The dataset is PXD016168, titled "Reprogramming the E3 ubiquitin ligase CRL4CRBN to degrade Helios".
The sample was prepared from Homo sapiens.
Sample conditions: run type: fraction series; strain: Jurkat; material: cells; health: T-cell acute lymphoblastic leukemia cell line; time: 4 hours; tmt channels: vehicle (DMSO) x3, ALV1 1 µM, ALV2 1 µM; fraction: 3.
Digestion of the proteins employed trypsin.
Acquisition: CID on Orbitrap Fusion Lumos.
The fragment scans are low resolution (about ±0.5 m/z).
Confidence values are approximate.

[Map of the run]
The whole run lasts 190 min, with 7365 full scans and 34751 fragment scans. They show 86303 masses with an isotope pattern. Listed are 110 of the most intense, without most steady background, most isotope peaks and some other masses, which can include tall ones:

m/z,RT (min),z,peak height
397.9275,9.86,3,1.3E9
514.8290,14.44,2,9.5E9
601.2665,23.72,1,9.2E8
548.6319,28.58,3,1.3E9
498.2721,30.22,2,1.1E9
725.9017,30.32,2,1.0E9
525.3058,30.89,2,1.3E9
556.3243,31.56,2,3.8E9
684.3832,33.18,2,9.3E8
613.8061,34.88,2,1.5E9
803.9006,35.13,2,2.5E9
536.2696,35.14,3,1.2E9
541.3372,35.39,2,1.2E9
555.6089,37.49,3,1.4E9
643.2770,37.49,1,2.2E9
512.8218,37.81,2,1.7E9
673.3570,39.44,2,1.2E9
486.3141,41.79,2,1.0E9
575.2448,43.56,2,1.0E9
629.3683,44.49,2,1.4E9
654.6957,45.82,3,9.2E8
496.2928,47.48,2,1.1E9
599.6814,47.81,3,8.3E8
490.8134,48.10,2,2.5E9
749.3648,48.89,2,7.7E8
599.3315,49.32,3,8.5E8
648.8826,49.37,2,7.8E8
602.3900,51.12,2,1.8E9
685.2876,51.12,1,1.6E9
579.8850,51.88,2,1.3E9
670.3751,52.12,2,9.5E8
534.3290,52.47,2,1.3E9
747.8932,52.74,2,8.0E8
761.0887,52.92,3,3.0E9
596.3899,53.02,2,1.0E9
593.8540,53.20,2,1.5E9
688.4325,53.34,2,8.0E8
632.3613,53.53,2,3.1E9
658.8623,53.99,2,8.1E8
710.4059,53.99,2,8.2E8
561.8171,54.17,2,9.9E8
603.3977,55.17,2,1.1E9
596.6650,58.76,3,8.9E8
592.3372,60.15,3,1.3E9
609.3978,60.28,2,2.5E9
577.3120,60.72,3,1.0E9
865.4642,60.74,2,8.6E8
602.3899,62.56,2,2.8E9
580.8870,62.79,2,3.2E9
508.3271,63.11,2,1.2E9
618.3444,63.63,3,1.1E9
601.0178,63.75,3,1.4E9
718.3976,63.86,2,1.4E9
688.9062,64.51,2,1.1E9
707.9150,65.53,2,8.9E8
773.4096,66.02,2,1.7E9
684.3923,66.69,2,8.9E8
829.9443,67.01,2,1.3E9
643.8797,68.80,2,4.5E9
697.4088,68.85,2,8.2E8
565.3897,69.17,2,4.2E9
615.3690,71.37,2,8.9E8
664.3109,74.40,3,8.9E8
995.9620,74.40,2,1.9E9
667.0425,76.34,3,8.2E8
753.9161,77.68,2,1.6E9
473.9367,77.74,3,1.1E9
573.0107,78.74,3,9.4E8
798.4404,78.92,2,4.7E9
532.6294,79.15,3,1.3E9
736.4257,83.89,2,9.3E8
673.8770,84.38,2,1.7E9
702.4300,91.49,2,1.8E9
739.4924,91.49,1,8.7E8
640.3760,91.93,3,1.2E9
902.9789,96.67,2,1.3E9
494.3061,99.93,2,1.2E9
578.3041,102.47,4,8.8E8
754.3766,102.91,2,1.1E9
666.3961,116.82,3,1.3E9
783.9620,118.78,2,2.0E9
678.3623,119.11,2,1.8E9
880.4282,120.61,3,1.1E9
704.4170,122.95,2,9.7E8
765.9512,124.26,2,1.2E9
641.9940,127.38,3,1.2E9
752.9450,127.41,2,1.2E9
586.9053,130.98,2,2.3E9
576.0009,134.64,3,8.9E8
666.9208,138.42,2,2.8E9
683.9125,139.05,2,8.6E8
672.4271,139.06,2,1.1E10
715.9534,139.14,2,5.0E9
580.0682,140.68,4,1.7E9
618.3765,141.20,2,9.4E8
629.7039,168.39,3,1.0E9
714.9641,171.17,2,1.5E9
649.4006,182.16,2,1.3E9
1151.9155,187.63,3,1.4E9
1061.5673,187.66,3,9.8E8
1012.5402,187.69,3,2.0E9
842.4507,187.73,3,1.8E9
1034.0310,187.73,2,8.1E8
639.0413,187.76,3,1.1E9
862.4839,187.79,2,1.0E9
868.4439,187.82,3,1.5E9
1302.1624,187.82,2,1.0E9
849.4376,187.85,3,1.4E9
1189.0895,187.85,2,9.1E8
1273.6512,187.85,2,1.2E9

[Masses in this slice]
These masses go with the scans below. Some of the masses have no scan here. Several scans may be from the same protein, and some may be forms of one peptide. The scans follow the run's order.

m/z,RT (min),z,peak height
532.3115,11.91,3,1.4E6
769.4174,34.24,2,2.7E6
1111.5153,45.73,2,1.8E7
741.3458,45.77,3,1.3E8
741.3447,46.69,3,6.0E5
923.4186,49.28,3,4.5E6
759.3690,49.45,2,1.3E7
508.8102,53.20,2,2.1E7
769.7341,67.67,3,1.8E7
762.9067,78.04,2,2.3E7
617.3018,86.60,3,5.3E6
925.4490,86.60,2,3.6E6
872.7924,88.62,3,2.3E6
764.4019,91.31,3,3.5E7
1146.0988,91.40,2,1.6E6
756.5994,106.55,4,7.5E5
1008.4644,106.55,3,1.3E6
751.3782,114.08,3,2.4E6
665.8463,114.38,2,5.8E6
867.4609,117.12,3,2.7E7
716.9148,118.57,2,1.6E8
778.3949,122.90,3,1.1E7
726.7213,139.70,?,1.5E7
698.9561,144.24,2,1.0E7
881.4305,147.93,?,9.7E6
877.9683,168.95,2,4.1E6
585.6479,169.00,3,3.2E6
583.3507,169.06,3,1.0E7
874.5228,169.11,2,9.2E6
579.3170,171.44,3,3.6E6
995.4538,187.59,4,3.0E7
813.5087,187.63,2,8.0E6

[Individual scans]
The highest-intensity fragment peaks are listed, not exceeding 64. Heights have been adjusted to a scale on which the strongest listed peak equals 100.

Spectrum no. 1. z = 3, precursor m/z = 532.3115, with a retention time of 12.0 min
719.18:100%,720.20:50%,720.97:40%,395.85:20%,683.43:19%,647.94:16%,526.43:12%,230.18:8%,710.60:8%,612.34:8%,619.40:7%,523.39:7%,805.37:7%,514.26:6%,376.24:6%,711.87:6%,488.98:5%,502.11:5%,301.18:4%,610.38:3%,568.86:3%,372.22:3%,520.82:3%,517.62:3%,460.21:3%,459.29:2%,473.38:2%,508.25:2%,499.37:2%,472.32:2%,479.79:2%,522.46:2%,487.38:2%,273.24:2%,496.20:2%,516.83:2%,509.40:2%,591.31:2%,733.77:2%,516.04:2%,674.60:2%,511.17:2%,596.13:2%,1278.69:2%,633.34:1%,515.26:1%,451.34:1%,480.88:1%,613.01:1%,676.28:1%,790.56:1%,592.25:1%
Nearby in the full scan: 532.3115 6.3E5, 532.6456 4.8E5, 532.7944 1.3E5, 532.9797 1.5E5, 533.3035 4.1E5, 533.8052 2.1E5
Peptide: [TMT6plex]-AASC[Carbamidomethyl]GEGK[TMT6plex]K[TMT6plex] - 99%
Source protein: Anamorsin (CIAPIN1, Q6FI81)
Fragment assignments: 395.85 is y3++, 647.94 is y8++, 526.43 is prec-H2O+++, 230.18 is b3++, 612.34 is y7++, 619.40 is b4+, 805.37 is b6+, 376.24 is y1+, 488.98 is y5++, 301.18 is b1+, 610.38 is b8++, 568.86 is y6++, 372.22 is b2+, 460.21 is y4++, 459.29 is b3+, 479.79 is y5-H2O++, 676.28 is b5+, 790.56 is y3+

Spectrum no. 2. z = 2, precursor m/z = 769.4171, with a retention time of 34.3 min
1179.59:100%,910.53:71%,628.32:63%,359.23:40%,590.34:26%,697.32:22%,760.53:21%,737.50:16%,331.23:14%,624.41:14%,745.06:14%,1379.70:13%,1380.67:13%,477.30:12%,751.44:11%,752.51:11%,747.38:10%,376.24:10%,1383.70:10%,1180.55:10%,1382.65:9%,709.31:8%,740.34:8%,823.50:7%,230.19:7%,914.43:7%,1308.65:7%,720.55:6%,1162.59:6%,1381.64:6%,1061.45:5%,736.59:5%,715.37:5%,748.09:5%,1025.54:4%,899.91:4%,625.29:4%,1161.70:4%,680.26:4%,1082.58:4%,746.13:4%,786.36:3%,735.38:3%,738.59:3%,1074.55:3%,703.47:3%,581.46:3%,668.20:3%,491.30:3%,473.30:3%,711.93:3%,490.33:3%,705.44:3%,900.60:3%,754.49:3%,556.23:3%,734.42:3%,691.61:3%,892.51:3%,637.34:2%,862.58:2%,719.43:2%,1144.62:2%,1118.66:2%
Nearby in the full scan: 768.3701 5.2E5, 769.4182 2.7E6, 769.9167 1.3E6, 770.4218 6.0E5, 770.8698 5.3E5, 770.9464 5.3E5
Peptide: [TMT6plex]-EPGDSAQFTK[TMT6plex] - 99%
Source protein: Protein fem-1 homolog A (FEM1A, Q9BSK4)
Fragment assignments: 1179.59 is y9+, 910.53 is y6+, 628.32 is b4+, 359.23 is b1+, 590.34 is y9++, 697.32 is b5-H2O+, 760.53 is prec-H2O++, 331.23 is a1+, 624.41 is y3+, 477.30 is y2+, 376.24 is y1+, 1180.55 is y9+ M+1, 823.50 is y5+, 914.43 is b7+, 1061.45 is b8+, 715.37 is b5+, 1025.54 is y7+, 625.29 is y3+ M+1, 1161.70 is y9-H2O+, 1082.58 is y8+, 786.36 is b6+, 735.38 is y4-NH3+, 734.42 is y4-H2O+, 892.51 is y6-H2O+, 1144.62 is b9-H2O+

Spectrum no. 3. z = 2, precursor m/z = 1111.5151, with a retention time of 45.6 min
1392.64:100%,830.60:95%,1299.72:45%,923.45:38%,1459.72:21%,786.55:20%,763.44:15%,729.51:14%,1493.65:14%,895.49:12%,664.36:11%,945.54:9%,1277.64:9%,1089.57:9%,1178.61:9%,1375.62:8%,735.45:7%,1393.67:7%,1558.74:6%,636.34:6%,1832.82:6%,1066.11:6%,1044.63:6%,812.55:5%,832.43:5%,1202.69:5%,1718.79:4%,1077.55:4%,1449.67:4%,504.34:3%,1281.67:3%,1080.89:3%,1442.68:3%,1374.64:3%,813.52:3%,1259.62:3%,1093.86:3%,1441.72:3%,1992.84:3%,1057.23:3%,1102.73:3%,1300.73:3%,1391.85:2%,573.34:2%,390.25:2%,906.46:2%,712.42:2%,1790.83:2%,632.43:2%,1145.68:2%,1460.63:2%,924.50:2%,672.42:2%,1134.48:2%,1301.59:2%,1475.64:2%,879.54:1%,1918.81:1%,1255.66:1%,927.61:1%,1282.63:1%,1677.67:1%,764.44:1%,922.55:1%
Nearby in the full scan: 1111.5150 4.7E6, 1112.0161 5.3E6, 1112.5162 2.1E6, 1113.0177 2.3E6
Peptide: [TMT6plex]-C[Carbamidomethyl]NC[Carbamidomethyl]VC[Carbamidomethyl]PGTVDTPSLQER - 99%
Source protein: Dehydrogenase/reductase SDR family member 6 (BDH2, Q9BUT1)
Fragment assignments: 1392.64 is b10+, 830.60 is y7+, 1299.72 is y12+, 923.45 is b5+, 1459.72 is y13+, 763.44 is b4+, 729.51 is y6+, 1493.65 is b11+, 895.49 is a5+, 664.36 is b3+, 945.54 is y8+, 1277.64 is b9+, 1178.61 is b8+, 1375.62 is b10-NH3+, 735.45 is a4+, 1393.67 is b10+ M+1, 1558.74 is y14+, 636.34 is a3+, 1832.82 is y16+, 1044.63 is y9+, 812.55 is y7-H2O+, 1202.69 is y11+, 1718.79 is y15+, 1077.55 is b7+, 504.34 is b2+, 1281.67 is y12-H2O+, 1442.68 is y13-NH3+, 1374.64 is b10-H2O+, 1259.62 is b9-H2O+, 1441.72 is y13-H2O+, 1102.73 is prec-H2O++, 1300.73 is y12+ M+1, 573.34 is y10++, 390.25 is b1+, 906.46 is b5-NH3+, 712.42 is y6-NH3+, 1790.83 is b14+, 632.43 is y5+, 1145.68 is y10+, 1460.63 is y13+ M+1, 924.50 is b5+ M+1, 1475.64 is b11-H2O+, 927.61 is y8-H2O+, 764.44 is b4+ M+1

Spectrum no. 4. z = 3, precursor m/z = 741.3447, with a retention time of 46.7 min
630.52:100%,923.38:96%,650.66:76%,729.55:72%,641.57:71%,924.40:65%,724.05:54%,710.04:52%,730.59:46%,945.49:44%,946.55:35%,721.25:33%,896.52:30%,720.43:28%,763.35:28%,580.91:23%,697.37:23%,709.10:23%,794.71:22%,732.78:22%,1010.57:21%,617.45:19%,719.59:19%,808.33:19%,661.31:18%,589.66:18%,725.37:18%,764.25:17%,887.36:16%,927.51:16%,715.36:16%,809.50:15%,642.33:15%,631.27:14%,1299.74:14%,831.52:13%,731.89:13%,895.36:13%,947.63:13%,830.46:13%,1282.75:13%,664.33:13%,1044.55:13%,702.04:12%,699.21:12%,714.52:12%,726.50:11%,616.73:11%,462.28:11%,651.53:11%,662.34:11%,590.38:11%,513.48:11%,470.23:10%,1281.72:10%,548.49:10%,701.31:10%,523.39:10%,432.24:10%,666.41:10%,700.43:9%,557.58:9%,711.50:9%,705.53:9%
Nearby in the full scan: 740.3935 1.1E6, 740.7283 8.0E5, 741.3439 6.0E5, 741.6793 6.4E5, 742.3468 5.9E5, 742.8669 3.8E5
Same neutral mass as scan 3, at another charge. Shared peaks include that scan's b3+, b4+, b5+, y6+, y7+, y8+, y9+ and y12+.
Peptide: [TMT6plex]-C[Carbamidomethyl]NC[Carbamidomethyl]VC[Carbamidomethyl]PGTVDTPSLQER - 99%
Source protein: Dehydrogenase/reductase SDR family member 6 (BDH2, Q9BUT1)
Fragment assignments: 630.52 is b9-H2O++, 923.38 is b5+, 650.66 is y12++, 729.55 is y6+, 924.40 is b5+ M+1, 945.49 is y8+, 763.35 is b4+, 580.91 is b8-H2O++, 764.25 is b4+ M+1, 1299.74 is y12+, 830.46 is y7+, 664.33 is b3+, 1044.55 is y9+, 432.24 is y3+

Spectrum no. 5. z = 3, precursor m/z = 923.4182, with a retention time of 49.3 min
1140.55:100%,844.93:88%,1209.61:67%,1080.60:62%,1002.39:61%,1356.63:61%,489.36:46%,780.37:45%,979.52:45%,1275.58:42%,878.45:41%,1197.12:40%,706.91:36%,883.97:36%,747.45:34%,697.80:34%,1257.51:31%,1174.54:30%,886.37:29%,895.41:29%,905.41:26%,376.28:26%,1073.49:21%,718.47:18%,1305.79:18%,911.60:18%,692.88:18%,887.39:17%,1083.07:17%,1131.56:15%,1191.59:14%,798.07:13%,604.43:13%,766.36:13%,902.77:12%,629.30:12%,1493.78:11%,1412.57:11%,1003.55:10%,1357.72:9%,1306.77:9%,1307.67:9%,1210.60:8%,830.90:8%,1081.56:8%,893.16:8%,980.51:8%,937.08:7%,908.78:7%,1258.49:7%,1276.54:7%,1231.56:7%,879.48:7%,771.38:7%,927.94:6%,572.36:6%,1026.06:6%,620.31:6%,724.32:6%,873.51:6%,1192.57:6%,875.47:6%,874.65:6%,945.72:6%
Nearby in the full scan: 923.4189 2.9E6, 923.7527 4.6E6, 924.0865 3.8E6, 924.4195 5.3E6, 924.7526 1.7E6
Peptide: [TMT6plex]-C[Carbamidomethyl]SC[Carbamidomethyl]SYDATTHFETTC[Carbamidomethyl]NDIK[TMT6plex] - 99%
Source protein: Rab GDP dissociation inhibitor alpha (GDI1, P31150)
Fragment assignments: 1140.55 is b17++, 844.93 is b12++, 1209.61 is y8+, 1080.60 is y7+, 1002.39 is b6+, 1356.63 is y9+, 489.36 is y2+, 780.37 is b11++, 979.52 is y6+, 1275.58 is b9+, 878.45 is y5+, 1197.12 is b18++, 706.91 is b10++, 883.97 is y13++, 747.45 is y10++, 697.80 is b10-H2O++, 1257.51 is b9-H2O+, 1174.54 is b8+, 886.37 is b13-H2O++, 895.41 is b13++, 376.28 is y1+, 1073.49 is b7+, 718.47 is y4+, 1083.07 is b16++, 1131.56 is b17-H2O++, 1191.59 is y8-H2O+, 798.07 is y11++, 604.43 is y3+, 629.30 is b9-H2O++, 1493.78 is y10+, 1412.57 is b10+, 1003.55 is b6+ M+1, 1357.72 is y9+ M+1, 1210.60 is y8+ M+1, 1081.56 is y7+ M+1, 980.51 is y6+ M+1, 937.08 is b14-H2O++, 1258.49 is b9-H2O+ M+1, 1276.54 is b9+ M+1, 879.48 is y5+ M+1, 771.38 is b11-H2O++, 1026.06 is b15++, 724.32 is b4+

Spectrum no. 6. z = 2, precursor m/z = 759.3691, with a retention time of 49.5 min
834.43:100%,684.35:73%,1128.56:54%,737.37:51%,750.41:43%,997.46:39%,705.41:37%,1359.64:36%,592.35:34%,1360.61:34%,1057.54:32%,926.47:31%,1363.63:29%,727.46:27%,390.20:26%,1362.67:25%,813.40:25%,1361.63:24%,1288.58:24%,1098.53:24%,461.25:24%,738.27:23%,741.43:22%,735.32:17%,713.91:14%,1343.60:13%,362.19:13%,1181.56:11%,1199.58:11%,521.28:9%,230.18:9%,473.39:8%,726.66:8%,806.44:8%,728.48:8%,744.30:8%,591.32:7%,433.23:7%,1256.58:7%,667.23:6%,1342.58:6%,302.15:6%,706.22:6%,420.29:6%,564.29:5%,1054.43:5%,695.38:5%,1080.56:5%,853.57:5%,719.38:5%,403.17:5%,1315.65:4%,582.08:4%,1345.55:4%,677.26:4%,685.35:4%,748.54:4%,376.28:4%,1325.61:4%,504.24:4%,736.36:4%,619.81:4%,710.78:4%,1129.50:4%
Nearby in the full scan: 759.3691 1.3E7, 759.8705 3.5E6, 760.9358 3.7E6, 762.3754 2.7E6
Peptide: [TMT6plex]-C[Carbamidomethyl]AMLEYTTGSR - 99%
Source protein: General transcription factor 3C polypeptide 1 (GTF3C1, Q12789)
Fragment assignments: 834.43 is b5+, 684.35 is y6+, 1128.56 is y10+, 750.41 is prec-H2O++, 997.46 is b6+, 705.41 is b4+, 592.35 is b3+, 1057.54 is y9+, 926.47 is y8+, 390.20 is b1+, 813.40 is y7+, 1098.53 is b7+, 461.25 is b2+, 1343.60 is b10+, 362.19 is a1+, 1181.56 is b8-H2O+, 1199.58 is b8+, 521.28 is y5+, 806.44 is a5+, 433.23 is a2+, 1256.58 is b9+, 667.23 is y6-NH3+, 302.15 is y3-NH3+, 706.22 is b4+ M+1, 420.29 is y4+, 564.29 is a3+, 1080.56 is b7-H2O+, 403.17 is y4-NH3+, 1315.65 is a10+, 685.35 is y6+ M+1, 1325.61 is b10-H2O+, 504.24 is y5-NH3+, 1129.50 is y10+ M+1

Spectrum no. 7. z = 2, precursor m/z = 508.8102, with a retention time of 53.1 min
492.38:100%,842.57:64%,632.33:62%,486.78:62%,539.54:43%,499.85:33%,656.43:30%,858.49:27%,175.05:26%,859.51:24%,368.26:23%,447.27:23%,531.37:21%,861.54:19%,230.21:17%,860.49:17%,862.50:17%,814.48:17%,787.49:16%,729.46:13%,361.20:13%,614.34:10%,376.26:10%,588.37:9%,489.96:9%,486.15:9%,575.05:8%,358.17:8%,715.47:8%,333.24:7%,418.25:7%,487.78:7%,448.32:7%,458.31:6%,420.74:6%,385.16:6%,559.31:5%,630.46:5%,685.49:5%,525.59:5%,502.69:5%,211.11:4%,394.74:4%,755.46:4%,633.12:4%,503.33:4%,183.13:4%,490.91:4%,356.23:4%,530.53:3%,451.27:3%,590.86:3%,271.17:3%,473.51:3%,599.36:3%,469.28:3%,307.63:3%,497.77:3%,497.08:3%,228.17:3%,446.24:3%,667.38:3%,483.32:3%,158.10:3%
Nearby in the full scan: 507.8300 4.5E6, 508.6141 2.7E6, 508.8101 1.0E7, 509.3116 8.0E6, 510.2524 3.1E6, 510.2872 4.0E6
Peptide: [TMT6plex]-MGITPLR - 95%
Source protein: General transcription factor 3C polypeptide 1 (GTF3C1, Q12789) (or a close relative)
Fragment assignments: 842.57 is b6+, 632.33 is b4+, 499.85 is prec-H2O++, 656.43 is y6+, 175.05 is y1+, 368.26 is y3-NH3+, 531.37 is b3+, 729.46 is b5+, 361.20 is b1+, 614.34 is b4-H2O+, 333.24 is a1+, 418.25 is b2+, 385.16 is y3+, 503.33 is a3+, 271.17 is y2-NH3+, 599.36 is y5+, 469.28 is y4-NH3+, 158.10 is y1-NH3+

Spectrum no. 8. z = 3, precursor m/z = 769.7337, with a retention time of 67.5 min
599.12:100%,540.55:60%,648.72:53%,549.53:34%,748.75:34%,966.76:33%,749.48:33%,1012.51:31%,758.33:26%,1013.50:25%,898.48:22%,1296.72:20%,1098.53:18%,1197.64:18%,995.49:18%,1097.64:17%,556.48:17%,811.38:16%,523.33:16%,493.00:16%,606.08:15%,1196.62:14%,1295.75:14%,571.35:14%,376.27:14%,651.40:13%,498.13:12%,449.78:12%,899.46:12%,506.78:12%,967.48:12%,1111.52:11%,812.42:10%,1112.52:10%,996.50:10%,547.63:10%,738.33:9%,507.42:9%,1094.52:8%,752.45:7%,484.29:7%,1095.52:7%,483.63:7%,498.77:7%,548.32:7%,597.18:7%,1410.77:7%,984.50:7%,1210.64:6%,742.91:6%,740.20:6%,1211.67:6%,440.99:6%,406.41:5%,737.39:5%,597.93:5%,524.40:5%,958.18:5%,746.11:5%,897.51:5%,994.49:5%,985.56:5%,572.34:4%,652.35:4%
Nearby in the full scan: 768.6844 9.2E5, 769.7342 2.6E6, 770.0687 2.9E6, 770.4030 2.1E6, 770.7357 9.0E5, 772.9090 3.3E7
Peptide: [TMT6plex]-NLNPNDSIVVNSC[Carbamidomethyl]QM[Oxidation]K[TMT6plex] - 99%
Source protein: General transcription factor 3C polypeptide 1 (GTF3C1, Q12789)
Fragment assignments: 599.12 is b9++, 540.55 is b8-H2O++, 648.72 is b10++, 549.53 is b8++, 748.75 is b12++, 966.76 is b15++, 1012.51 is y6+, 1013.50 is y6+ M+1, 898.48 is y5+, 995.49 is y6-NH3+, 1097.64 is b8+, 556.48 is y7++, 811.38 is y4+, 523.33 is y2+, 493.00 is b7++, 606.08 is y8++, 1196.62 is b9+, 1295.75 is b10+, 571.35 is b3+, 376.27 is y1+, 651.40 is y3+, 899.46 is y5+ M+1, 506.78 is y6++, 967.48 is b7-NH3+, 1111.52 is y7+, 812.42 is y4+ M+1, 996.50 is y6-NH3+ M+1, 1094.52 is y7-NH3+, 1410.77 is y10+, 984.50 is b7+, 1210.64 is y8+, 1211.67 is y8+ M+1, 406.41 is y4++, 524.40 is y2+ M+1, 897.51 is b6+, 994.49 is y6-H2O+, 985.56 is b7+ M+1, 572.34 is b3+ M+1, 652.35 is y3+ M+1

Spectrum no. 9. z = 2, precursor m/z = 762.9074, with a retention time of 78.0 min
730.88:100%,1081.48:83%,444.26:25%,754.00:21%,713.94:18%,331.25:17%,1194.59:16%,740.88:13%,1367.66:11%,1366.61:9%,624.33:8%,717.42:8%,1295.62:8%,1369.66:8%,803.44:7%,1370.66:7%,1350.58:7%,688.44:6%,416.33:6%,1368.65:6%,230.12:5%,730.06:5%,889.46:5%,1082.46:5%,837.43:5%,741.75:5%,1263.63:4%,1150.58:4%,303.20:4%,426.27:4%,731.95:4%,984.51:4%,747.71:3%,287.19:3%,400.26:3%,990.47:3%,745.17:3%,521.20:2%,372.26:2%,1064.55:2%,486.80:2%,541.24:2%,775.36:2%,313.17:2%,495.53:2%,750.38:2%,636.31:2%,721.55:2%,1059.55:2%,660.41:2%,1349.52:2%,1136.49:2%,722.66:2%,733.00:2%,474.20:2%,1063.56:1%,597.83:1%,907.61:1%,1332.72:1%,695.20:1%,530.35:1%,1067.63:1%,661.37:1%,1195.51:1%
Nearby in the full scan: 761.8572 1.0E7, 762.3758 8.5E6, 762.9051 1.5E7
Peptide: [TMT6plex]-TLPFSNTC[Carbamidomethyl]ISR - 99%
Source protein: DNA endonuclease RBBP8 (RBBP8, Q99708)
Fragment assignments: 1081.48 is y9+, 444.26 is b2+, 754.00 is prec-H2O++, 331.25 is b1+, 1194.59 is y10+, 1350.58 is b10+, 688.44 is b4+, 416.33 is a2+, 889.46 is b6+, 1082.46 is y9+ M+1, 837.43 is y7+, 1263.63 is b9+, 1150.58 is b8+, 303.20 is a1+, 426.27 is b2-H2O+, 984.51 is y8+, 990.47 is b7+, 1064.55 is y9-NH3+, 775.36 is b5+, 750.38 is y6+, 636.31 is y5+, 1332.72 is b10-H2O+, 1195.51 is y10+ M+1

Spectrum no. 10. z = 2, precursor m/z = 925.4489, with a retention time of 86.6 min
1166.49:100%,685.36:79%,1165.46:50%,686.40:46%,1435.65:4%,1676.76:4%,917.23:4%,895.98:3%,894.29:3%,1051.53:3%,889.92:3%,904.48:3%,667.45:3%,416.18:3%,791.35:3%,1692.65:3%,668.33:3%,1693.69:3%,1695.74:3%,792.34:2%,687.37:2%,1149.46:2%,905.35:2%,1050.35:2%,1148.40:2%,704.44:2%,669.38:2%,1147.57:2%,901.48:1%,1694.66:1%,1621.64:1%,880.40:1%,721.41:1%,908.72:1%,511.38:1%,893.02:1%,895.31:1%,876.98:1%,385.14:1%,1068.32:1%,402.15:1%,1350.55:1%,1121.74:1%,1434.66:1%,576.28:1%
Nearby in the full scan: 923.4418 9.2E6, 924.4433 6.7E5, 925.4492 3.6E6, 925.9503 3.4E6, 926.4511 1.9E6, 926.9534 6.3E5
Peptide: [TMT6plex]-WC[Carbamidomethyl]QSMQDPSVNLR - 99%
Source protein: Peroxisomal carnitine O-octanoyltransferase (CROT, Q9UKG9)
Fragment assignments: 685.36 is y6+, 1165.46 is b7+, 686.40 is y6+ M+1, 894.29 is a5+, 904.48 is b5-H2O+, 667.45 is y6-H2O+, 416.18 is b1+, 791.35 is b4+, 576.28 is b2+

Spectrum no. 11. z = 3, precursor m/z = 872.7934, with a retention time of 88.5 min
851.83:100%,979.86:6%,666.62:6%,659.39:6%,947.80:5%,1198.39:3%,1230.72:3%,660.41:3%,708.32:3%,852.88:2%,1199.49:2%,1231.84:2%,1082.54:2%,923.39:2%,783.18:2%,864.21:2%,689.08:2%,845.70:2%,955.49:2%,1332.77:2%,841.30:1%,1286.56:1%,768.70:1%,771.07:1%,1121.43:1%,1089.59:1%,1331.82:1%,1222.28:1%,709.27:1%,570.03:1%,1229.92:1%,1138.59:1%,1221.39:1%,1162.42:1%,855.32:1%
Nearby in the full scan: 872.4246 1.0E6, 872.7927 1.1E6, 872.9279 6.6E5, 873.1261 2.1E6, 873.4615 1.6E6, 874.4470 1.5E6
Peptide: [TMT6plex]-C[Carbamidomethyl]ASC[Carbamidomethyl]PYLGM[Oxidation]PAFK[TMT6plex]PGEK[TMT6plex] - 90%
Source protein: Anamorsin (CIAPIN1, Q6FI81)
Fragment assignments: 979.86 is b13++, 666.62 is y8++, 659.39 is y4+, 660.41 is y4+ M+1, 708.32 is b4+, 709.27 is b4+ M+1

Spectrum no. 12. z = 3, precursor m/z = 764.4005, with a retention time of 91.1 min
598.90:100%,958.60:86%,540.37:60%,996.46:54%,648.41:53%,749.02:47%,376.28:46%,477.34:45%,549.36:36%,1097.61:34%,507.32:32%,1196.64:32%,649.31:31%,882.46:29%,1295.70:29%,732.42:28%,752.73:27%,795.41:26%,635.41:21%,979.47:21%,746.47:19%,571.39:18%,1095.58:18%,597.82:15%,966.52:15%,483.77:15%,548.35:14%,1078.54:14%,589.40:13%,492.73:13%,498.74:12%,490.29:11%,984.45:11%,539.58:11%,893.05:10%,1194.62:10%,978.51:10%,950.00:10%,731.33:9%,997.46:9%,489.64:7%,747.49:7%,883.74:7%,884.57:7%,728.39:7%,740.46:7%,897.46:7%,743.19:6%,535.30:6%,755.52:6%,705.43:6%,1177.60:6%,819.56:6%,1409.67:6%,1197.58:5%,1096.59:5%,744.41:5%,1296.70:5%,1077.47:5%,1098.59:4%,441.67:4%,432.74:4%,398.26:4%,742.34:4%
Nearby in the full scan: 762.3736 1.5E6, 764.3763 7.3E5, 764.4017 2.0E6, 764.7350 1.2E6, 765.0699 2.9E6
Relative to scan 8, the neutral mass is about 16.00 Da lighter. Shared peaks include that scan's b8+, b8++, b9+, b9++, b10+, b10++, b12++ and y1+. Shifted by that mass, divided by the ion's charge: that scan's b15++ to 958.60, y2+ to 507.32, y3+ to 635.41, y4+ to 795.41, y4++ to 398.26.
Peptide: [TMT6plex]-NLNPNDSIVVNSC[Carbamidomethyl]QMK[TMT6plex] - 99%
Source protein: General transcription factor 3C polypeptide 1 (GTF3C1, Q12789)
Fragment assignments: 598.90 is b9++, 958.60 is b15++, 540.37 is b8-H2O++, 996.46 is y6+, 648.41 is b10++, 749.02 is b12++, 376.28 is y1+, 549.36 is b8++, 1097.61 is b8+, 507.32 is y2+, 1196.64 is b9+, 882.46 is y5+, 1295.70 is b10+, 795.41 is y4+, 635.41 is y3+, 979.47 is y6-NH3+, 746.47 is y11-H2O++, 571.39 is b3+, 1095.58 is y7+, 597.82 is y8++, 966.52 is b7-H2O+, 548.35 is y7++, 1078.54 is y7-NH3+, 492.73 is b7++, 498.74 is y6++, 490.29 is y2-NH3+, 984.45 is b7+, 893.05 is b14++, 1194.62 is y8+, 978.51 is y6-H2O+, 997.46 is y6+ M+1, 897.46 is b6+, 755.52 is y11++, 705.43 is b11++, 1177.60 is y8-NH3+, 1409.67 is b11+, 1197.58 is b9+ M+1, 1096.59 is y7+ M+1, 1296.70 is b10+ M+1, 1077.47 is y7-H2O+, 1098.59 is b8+ M+1, 441.67 is y5++, 398.26 is y4++

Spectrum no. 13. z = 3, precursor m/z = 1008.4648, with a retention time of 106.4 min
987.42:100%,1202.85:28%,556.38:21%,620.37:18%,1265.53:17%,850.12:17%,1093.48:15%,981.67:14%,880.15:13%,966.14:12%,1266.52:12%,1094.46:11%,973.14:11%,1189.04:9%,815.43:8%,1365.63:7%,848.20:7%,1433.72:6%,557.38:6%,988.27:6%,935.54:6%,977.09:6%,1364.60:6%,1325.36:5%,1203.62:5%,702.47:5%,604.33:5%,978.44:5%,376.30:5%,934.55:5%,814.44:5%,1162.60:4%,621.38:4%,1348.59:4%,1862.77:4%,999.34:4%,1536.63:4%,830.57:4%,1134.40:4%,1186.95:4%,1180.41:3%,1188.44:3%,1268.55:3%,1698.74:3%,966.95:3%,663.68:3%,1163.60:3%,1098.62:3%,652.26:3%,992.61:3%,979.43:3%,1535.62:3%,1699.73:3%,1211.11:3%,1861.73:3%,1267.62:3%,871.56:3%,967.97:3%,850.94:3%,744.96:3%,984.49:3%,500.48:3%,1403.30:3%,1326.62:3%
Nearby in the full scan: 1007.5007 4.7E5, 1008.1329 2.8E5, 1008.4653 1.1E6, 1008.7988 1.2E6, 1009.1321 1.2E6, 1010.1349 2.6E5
Peptide: [TMT6plex]-VC[Carbamidomethyl]YYYDGDVGNYYYGQGHPM[Oxidation]K[TMT6plex] - 99%
Source protein: Histone deacetylase 1 (HDAC1, Q13547)
Fragment assignments: 1202.85 is b18++, 620.37 is y3+, 1265.53 is b8+, 850.12 is b12++, 1093.48 is b6+, 880.15 is y13++, 966.14 is y15++, 1266.52 is b8+ M+1, 1094.46 is b6+ M+1, 815.43 is b4+, 1364.60 is b9+, 702.47 is b10-H2O++, 978.44 is b5+, 376.30 is y1+, 814.44 is y5+, 1162.60 is y8+, 621.38 is y3+ M+1, 830.57 is y12++, 1698.74 is b12+, 1163.60 is y8+ M+1, 652.26 is b3+, 979.43 is b5+ M+1, 1535.62 is b11+, 1699.73 is b12+ M+1, 1861.73 is b13+, 744.96 is y10++

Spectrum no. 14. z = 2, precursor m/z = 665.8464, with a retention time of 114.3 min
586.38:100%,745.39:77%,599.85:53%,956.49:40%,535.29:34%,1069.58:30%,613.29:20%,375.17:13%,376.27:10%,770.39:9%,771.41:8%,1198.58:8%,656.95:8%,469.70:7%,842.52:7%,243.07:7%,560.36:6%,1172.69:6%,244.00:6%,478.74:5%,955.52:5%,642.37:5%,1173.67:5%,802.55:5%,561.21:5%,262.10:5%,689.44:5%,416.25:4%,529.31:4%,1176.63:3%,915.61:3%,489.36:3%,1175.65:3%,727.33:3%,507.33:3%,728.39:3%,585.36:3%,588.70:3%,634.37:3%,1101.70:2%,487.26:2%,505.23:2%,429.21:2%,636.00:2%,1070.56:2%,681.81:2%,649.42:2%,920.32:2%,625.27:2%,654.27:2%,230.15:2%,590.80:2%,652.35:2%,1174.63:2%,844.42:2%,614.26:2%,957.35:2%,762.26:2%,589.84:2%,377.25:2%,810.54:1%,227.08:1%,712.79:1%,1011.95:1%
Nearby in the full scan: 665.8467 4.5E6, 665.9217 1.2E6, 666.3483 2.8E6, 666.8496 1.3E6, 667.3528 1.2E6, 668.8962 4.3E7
Peptide: [TMT6plex]-QEVPSWLEN - 99%
Source protein: ATP-dependent RNA helicase DDX3X (DDX3X, O00571) (or a close relative)
Fragment assignments: 586.38 is b3+, 745.39 is y6+, 956.49 is b6+, 1069.58 is b7+, 375.17 is y3+, 770.39 is b5+, 1198.58 is b8+, 656.95 is prec-H2O++, 955.52 is y8-H2O+, 262.10 is y2+, 727.33 is y6-H2O+, 487.26 is b2+, 1070.56 is b7+ M+1, 957.35 is b6+ M+1

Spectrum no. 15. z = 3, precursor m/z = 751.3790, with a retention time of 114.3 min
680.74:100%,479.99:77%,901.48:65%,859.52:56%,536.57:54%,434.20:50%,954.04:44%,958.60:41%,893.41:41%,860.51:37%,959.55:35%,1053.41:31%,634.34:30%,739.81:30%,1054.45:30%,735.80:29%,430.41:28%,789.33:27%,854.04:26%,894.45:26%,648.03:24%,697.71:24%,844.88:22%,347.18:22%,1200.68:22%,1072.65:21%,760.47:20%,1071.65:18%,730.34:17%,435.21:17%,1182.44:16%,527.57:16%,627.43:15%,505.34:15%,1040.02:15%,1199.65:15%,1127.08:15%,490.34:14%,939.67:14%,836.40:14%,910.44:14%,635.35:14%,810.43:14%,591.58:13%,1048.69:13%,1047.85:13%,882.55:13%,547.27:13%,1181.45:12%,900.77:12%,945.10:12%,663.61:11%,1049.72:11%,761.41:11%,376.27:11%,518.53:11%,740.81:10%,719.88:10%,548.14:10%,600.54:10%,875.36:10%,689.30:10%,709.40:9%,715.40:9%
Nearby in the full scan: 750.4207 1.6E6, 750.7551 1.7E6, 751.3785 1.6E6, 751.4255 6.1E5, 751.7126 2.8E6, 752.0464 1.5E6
Peptide: [TMT6plex]-FQPSAVVLQC[Carbamidomethyl]GSDSLSGDR - 99%
Source protein: Histone deacetylase 1 (HDAC1, Q13547)
Fragment assignments: 680.74 is b10++, 859.52 is b6+, 434.20 is y4+, 958.60 is b7+, 893.41 is y9+, 860.51 is b6+ M+1, 1053.41 is y10+, 634.34 is y6+, 894.45 is y9+ M+1, 648.03 is y12++, 347.18 is y3+, 760.47 is b5+, 1071.65 is b8+, 435.21 is y4+ M+1, 505.34 is b2+, 1199.65 is b9+, 836.40 is y8+, 910.44 is b15++, 635.35 is y6+ M+1, 591.58 is y11++ or b9-H2O++, 547.27 is y5+, 1181.45 is y11+, 761.41 is b5+ M+1, 600.54 is b9++, 689.30 is b4+

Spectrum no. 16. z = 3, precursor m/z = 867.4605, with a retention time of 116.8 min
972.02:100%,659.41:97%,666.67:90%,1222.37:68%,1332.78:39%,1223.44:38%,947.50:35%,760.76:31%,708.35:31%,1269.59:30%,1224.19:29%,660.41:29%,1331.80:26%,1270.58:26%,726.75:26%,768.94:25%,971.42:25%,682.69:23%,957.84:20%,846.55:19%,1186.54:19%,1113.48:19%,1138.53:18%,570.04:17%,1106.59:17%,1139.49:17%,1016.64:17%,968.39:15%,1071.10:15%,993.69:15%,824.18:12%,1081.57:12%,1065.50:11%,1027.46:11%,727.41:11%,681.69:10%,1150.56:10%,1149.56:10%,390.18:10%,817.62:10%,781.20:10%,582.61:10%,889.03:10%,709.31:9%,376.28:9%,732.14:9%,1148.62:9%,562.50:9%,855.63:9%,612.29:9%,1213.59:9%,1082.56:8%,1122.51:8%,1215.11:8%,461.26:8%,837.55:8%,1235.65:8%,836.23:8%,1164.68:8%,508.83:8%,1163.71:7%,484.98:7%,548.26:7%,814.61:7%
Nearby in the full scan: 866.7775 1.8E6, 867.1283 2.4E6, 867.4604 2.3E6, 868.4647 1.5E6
Against scan 11, the neutral mass is about 16.00 Da lighter. Shared peaks include that scan's b4+, y4+ and y8++. Moved by the same mass, divided by the ion's charge: scan 11's b13++ to 971.42.
Peptide: [TMT6plex]-C[Carbamidomethyl]ASC[Carbamidomethyl]PYLGMPAFK[TMT6plex]PGEK[TMT6plex] - 99%
Source protein: Anamorsin (CIAPIN1, Q6FI81)
Fragment assignments: 659.41 is y4+, 666.67 is y8++, 947.50 is y13++, 760.76 is y10++, 708.35 is b4+, 1269.59 is b9+, 660.41 is y4+ M+1, 1331.80 is y8+, 1270.58 is b9+ M+1, 971.42 is b13++, 1138.53 is b8+, 570.04 is b8++, 1016.64 is y5+, 968.39 is b6+, 1081.57 is b7+, 390.18 is b1+, 582.61 is y6++, 709.31 is b4+ M+1, 376.28 is y1+, 732.14 is y9++, 562.50 is y3+, 1082.56 is b7+ M+1, 461.26 is b2+, 508.83 is y5++, 1163.71 is y6+, 484.98 is b6++, 548.26 is b3+

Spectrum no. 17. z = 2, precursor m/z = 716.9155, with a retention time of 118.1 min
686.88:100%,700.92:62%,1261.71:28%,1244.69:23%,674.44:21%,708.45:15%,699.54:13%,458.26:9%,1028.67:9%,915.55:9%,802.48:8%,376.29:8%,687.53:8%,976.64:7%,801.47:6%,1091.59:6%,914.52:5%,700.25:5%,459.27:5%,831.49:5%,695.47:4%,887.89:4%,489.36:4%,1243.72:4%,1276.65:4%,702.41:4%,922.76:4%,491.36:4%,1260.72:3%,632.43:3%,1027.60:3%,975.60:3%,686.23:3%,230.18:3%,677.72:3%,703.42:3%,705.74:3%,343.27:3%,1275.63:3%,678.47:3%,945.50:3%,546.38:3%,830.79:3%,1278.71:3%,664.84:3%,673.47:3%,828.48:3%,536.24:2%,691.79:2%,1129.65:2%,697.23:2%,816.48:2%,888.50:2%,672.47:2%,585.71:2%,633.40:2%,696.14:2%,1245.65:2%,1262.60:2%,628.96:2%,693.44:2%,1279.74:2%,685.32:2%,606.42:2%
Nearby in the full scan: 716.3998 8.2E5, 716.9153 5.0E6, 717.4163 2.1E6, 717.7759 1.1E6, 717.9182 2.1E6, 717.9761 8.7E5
Peptide: [TMT6plex]-LMIM[Oxidation]HWK[TMT6plex] - 25% / [TMT6plex]-LM[Oxidation]IMHWK[TMT6plex] - 10%
The doubt is over which residue is modified.
Source protein: Transcription elongation factor A protein-like 1 (TCEAL1, Q15170), if the peptide is right
Fragment assignments, taking the likeliest candidate: 699.54 is y3+, 376.29 is y1+, 343.27 is b1+, 828.48 is y4-H2O+

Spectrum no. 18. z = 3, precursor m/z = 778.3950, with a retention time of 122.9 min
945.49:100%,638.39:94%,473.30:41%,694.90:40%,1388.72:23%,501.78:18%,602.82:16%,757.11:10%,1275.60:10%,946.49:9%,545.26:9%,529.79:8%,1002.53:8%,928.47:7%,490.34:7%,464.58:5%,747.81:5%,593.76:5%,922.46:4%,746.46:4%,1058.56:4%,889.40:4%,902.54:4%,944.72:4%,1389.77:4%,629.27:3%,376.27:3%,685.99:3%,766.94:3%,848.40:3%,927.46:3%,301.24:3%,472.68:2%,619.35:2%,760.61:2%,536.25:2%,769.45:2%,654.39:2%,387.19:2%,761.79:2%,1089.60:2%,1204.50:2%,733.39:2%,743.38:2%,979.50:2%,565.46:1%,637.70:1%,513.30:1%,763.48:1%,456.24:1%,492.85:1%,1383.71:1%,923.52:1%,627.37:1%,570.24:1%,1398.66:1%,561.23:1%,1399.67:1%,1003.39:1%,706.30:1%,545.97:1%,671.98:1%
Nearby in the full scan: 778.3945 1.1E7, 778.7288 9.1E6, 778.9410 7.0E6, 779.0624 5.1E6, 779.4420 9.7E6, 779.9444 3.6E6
Peptide: [TMT6plex]-APDGGFDLSDALPDNENK[TMT6plex] - 99%
Source protein: CD99 antigen (CD99, P14209)
Fragment assignments: 945.49 is y6+, 638.39 is b11++, 473.30 is y6++ or y2-NH3+, 694.90 is b12++, 1388.72 is b12+, 501.78 is b8++, 602.82 is b10++, 1275.60 is b11+, 946.49 is y6+ M+1, 545.26 is b9++, 529.79 is y7++, 1002.53 is b8+, 928.47 is y6-NH3+, 490.34 is y2+, 593.76 is b10-H2O++, 922.46 is b16++, 1058.56 is y7+, 889.40 is b7+, 1389.77 is b12+ M+1, 629.27 is b11-H2O++, 376.27 is y1+, 685.99 is b12-H2O++, 848.40 is y5+, 927.46 is y6-H2O+, 301.24 is b1+, 619.35 is y3+, 536.25 is b9-H2O++, 1089.60 is b9+, 1204.50 is b10+, 733.39 is y4+, 513.30 is b3+, 627.37 is b5+, 1003.39 is b8+ M+1

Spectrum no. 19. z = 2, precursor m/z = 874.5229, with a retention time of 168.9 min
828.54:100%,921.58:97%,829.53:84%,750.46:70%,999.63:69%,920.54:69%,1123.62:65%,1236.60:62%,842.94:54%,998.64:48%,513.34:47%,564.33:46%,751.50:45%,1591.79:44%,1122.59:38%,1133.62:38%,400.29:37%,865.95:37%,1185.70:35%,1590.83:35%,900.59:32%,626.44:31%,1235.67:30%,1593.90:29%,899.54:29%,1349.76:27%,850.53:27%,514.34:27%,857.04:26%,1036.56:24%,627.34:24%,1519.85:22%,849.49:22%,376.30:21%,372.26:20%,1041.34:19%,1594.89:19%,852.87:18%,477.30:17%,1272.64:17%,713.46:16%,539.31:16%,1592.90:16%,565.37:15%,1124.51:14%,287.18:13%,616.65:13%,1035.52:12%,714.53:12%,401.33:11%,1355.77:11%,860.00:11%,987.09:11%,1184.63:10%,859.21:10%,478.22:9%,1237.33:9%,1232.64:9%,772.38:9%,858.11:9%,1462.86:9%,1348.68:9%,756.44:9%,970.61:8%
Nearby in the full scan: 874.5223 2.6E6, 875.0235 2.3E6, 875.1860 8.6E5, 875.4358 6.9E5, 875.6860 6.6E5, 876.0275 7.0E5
Peptide: [TMT6plex]-GLILSDAVWSTK[TMT6plex] - 99%
Source protein: 1-phosphatidylinositol 3-phosphate 5-kinase (PIKFYVE, Q9Y2I7)
Fragment assignments: 828.54 is b6+, 750.46 is y4+, 920.54 is y6+, 998.64 is b8+, 513.34 is b3+, 564.33 is y3+, 1122.59 is y8+, 400.29 is b2+, 865.95 is prec-H2O++, 626.44 is b4+, 1235.67 is y9+, 899.54 is b7+, 849.49 is y5+, 376.30 is y1+, 372.26 is a2+, 477.30 is y2+, 713.46 is b5+, 565.37 is y3+ M+1, 287.18 is b1+, 1035.52 is y7+, 401.33 is b2+ M+1, 1184.63 is b9+, 1348.68 is y10+, 970.61 is a8+

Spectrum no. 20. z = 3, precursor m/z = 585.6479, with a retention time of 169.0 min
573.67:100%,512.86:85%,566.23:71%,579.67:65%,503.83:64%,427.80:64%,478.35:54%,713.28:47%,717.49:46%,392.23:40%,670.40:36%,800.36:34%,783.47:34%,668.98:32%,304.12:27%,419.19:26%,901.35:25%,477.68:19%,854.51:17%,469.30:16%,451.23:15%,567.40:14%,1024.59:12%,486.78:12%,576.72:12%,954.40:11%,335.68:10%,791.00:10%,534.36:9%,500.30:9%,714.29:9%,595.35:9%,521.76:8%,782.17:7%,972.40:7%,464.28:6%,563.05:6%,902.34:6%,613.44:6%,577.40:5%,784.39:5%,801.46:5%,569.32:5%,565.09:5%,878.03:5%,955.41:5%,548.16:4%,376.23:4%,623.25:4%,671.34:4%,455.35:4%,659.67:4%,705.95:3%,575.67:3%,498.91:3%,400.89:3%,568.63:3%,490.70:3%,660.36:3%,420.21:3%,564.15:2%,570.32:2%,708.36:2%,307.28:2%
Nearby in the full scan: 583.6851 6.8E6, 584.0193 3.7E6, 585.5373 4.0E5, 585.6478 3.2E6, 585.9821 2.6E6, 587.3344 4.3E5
Peptide: [TMT6plex]-VGNLGLATSFFN[Deamidated]ER - 98%
Source protein: ATP-dependent RNA helicase DDX3X (DDX3X, O00571)
Fragment assignments: 512.86 is b9-H2O++, 566.23 is y4+, 579.67 is prec-H2O+++, 427.80 is b7++, 478.35 is b8++, 713.28 is y5+, 717.49 is b12-H2O++, 670.40 is b5+, 800.36 is y6+, 783.47 is b6+, 668.98 is b11++, 304.12 is y2+, 419.19 is y3+, 901.35 is y7+, 854.51 is b7+, 469.30 is b8-H2O++, 451.23 is y7++, 567.40 is y4+ M+1, 1024.59 is b9-H2O+, 486.78 is y8++, 954.40 is y8-H2O+, 335.68 is b5++, 791.00 is b13++, 534.36 is y9-H2O++, 500.30 is b3+, 714.29 is y5+ M+1, 595.35 is b10++ or b4-H2O+, 521.76 is b9++, 972.40 is y8+, 902.34 is y7+ M+1, 613.44 is b4+, 784.39 is b6+ M+1, 801.46 is y6+ M+1, 671.34 is b5+ M+1, 420.21 is y3+ M+1

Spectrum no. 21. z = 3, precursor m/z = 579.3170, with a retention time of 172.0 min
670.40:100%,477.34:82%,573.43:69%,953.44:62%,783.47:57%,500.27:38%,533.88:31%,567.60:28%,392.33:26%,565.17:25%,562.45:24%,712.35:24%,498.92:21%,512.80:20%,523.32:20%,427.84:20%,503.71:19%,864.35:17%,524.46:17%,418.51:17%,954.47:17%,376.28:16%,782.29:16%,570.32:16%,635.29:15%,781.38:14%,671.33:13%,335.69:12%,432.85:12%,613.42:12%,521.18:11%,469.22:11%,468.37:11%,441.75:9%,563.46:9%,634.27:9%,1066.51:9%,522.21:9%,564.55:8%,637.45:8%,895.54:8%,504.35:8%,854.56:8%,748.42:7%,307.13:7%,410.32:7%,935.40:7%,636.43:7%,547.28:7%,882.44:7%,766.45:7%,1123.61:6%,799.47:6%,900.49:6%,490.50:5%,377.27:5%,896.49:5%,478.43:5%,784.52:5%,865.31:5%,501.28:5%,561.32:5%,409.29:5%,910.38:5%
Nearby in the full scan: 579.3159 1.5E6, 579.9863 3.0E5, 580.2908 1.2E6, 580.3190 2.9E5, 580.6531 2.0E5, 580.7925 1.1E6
Against scan 20, the neutral mass is about 18.99 Da lighter. Shared peaks include scan 20's b3+, b4+, b5+, b6+, b7+ and b7++. Shifted by that mass, divided by the ion's charge: scan 20's y7+ to 882.44, y7++ to 441.75, y8+ to 953.44, y8++ to 477.34.
Peptide: [TMT6plex]-VGNLGLAT[Dehydrated]SFFNER - 85%
Source protein: ATP-dependent RNA helicase DDX3X (DDX3X, O00571)
Fragment assignments: 670.40 is b5+, 477.34 is y8++, 573.43 is prec-H2O+++, 953.44 is y8+, 783.47 is b6+, 500.27 is b3+, 533.88 is y9++, 565.17 is y4+, 562.45 is y10++, 712.35 is y5+, 512.80 is b9++, 427.84 is b7++, 864.35 is y7-H2O+, 954.47 is y8+ M+1, 781.38 is b13++ or y6-H2O+, 671.33 is b5+ M+1, 432.85 is y7-H2O++, 613.42 is b4+, 468.37 is y8-H2O++, 441.75 is y7++, 1066.51 is y9+, 854.56 is b7+, 935.40 is y8-H2O+, 547.28 is y4-H2O+, 882.44 is y7+, 766.45 is b6-NH3+, 1123.61 is y10+, 799.47 is y6+, 784.52 is b6+ M+1, 865.31 is y7-H2O+ M+1, 501.28 is b3+ M+1

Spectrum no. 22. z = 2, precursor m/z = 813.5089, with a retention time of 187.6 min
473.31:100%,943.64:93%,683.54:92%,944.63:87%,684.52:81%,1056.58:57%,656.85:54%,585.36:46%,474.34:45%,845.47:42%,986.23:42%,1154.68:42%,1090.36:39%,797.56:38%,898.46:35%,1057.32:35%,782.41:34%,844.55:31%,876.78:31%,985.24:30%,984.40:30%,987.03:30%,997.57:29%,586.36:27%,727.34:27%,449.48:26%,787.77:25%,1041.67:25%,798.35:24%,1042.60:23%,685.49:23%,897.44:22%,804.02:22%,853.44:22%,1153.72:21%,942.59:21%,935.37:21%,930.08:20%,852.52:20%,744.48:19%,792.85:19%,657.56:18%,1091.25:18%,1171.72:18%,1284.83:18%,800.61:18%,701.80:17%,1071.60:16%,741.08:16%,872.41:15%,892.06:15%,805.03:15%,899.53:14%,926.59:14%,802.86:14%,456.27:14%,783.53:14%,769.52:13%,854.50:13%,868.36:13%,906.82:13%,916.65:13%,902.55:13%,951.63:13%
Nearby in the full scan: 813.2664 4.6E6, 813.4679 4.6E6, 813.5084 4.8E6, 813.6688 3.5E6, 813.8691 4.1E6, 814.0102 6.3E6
Peptide: [TMT6plex]-LLEVC[Carbamidomethyl]VPLPK[TMT6plex] - 99%
Source protein: 1-phosphatidylinositol 3-phosphate 5-kinase (PIKFYVE, Q9Y2I7)
Fragment assignments: 473.31 is y2+, 943.64 is b6+, 683.54 is y4+, 585.36 is b3+, 782.41 is y5+, 844.55 is b5+, 1041.67 is y7+, 1153.72 is b8+, 942.59 is y6+, 456.27 is b2+, 783.53 is y5+ M+1

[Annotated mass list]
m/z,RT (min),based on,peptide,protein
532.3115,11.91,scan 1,[TMT6plex]-AASC[Carbamidomethyl]GEGK[TMT6plex]K[TMT6plex],CIAPIN1
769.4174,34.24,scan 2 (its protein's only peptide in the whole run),[TMT6plex]-EPGDSAQFTK[TMT6plex],FEM1A (rests on one peptide)
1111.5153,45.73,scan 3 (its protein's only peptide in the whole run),[TMT6plex]-C[Carbamidomethyl]NC[Carbamidomethyl]VC[Carbamidomethyl]PGTVDTPSLQER,BDH2 (rests on one peptide)
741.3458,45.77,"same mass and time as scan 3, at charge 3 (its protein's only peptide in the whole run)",[TMT6plex]-C[Carbamidomethyl]NC[Carbamidomethyl]VC[Carbamidomethyl]PGTVDTPSLQER,BDH2 (rests on one peptide)
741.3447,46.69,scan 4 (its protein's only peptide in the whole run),[TMT6plex]-C[Carbamidomethyl]NC[Carbamidomethyl]VC[Carbamidomethyl]PGTVDTPSLQER,BDH2 (rests on one peptide)
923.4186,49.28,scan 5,[TMT6plex]-C[Carbamidomethyl]SC[Carbamidomethyl]SYDATTHFETTC[Carbamidomethyl]NDIK[TMT6plex],GDI1
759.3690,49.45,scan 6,[TMT6plex]-C[Carbamidomethyl]AMLEYTTGSR,GTF3C1
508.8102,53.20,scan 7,[TMT6plex]-MGITPLR,GTF3C1 (or a close relative)
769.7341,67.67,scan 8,[TMT6plex]-NLNPNDSIVVNSC[Carbamidomethyl]QM[Oxidation]K[TMT6plex],GTF3C1
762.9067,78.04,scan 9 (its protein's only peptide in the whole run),[TMT6plex]-TLPFSNTC[Carbamidomethyl]ISR,RBBP8 (rests on one peptide)
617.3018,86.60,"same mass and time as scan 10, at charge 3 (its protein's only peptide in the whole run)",[TMT6plex]-WC[Carbamidomethyl]QSMQDPSVNLR,CROT (rests on one peptide)
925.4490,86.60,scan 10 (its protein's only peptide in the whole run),[TMT6plex]-WC[Carbamidomethyl]QSMQDPSVNLR,CROT (rests on one peptide)
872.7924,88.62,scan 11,[TMT6plex]-C[Carbamidomethyl]ASC[Carbamidomethyl]PYLGM[Oxidation]PAFK[TMT6plex]PGEK[TMT6plex],CIAPIN1
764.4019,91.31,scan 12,[TMT6plex]-NLNPNDSIVVNSC[Carbamidomethyl]QMK[TMT6plex],GTF3C1
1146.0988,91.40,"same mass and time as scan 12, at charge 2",[TMT6plex]-NLNPNDSIVVNSC[Carbamidomethyl]QMK[TMT6plex],GTF3C1
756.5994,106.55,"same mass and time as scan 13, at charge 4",[TMT6plex]-VC[Carbamidomethyl]YYYDGDVGNYYYGQGHPM[Oxidation]K[TMT6plex],HDAC1
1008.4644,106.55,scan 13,[TMT6plex]-VC[Carbamidomethyl]YYYDGDVGNYYYGQGHPM[Oxidation]K[TMT6plex],HDAC1
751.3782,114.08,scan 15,[TMT6plex]-FQPSAVVLQC[Carbamidomethyl]GSDSLSGDR,HDAC1
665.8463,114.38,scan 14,[TMT6plex]-QEVPSWLEN,DDX3X (or a close relative)
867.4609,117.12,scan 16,[TMT6plex]-C[Carbamidomethyl]ASC[Carbamidomethyl]PYLGMPAFK[TMT6plex]PGEK[TMT6plex],CIAPIN1
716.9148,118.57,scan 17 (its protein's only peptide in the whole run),[TMT6plex]-LMIM[Oxidation]HWK[TMT6plex] (only a guess),"TCEAL1, if the peptide is right (rests on one peptide)"
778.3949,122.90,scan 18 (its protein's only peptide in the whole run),[TMT6plex]-APDGGFDLSDALPDNENK[TMT6plex],CD99 (rests on one peptide)
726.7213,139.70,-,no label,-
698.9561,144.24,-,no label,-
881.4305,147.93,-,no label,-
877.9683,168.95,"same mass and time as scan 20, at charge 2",[TMT6plex]-VGNLGLATSFFN[Deamidated]ER,DDX3X
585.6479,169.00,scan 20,[TMT6plex]-VGNLGLATSFFN[Deamidated]ER,DDX3X
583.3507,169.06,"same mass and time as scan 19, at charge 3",[TMT6plex]-GLILSDAVWSTK[TMT6plex],PIKFYVE
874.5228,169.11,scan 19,[TMT6plex]-GLILSDAVWSTK[TMT6plex],PIKFYVE
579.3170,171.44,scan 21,[TMT6plex]-VGNLGLAT[Dehydrated]SFFNER,DDX3X
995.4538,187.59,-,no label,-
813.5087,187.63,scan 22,[TMT6plex]-LLEVC[Carbamidomethyl]VPLPK[TMT6plex],PIKFYVE

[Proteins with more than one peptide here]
- Scans 1, 11 and 16: 2 peptides of Anamorsin (CIAPIN1, Q6FI81). These scans cover residues 234-242 and 285-301 of its 312 residues.
- Scans 6, 7, 8 and 12: 3 peptides of General transcription factor 3C polypeptide 1 (GTF3C1, Q12789). These scans cover residues 771-777, 1091-1101 and 1661-1676 of its 2109 residues. 1 of the peptides could also come from a close relative.
- Scans 13 and 15: 2 peptides of Histone deacetylase 1 (HDAC1, Q13547). These scans cover residues 11-31 and 252-270 of its 482 residues.
- Scans 14, 20 and 21: 2 peptides of ATP-dependent RNA helicase DDX3X (DDX3X, O00571). These scans cover residues 535-548 and 565-573 of its 662 residues. 1 of the peptides could also come from a close relative.
- Scans 19 and 22: 2 peptides of 1-phosphatidylinositol 3-phosphate 5-kinase (PIKFYVE, Q9Y2I7). These scans cover residues 1195-1206 and 1387-1396 of its 2098 residues.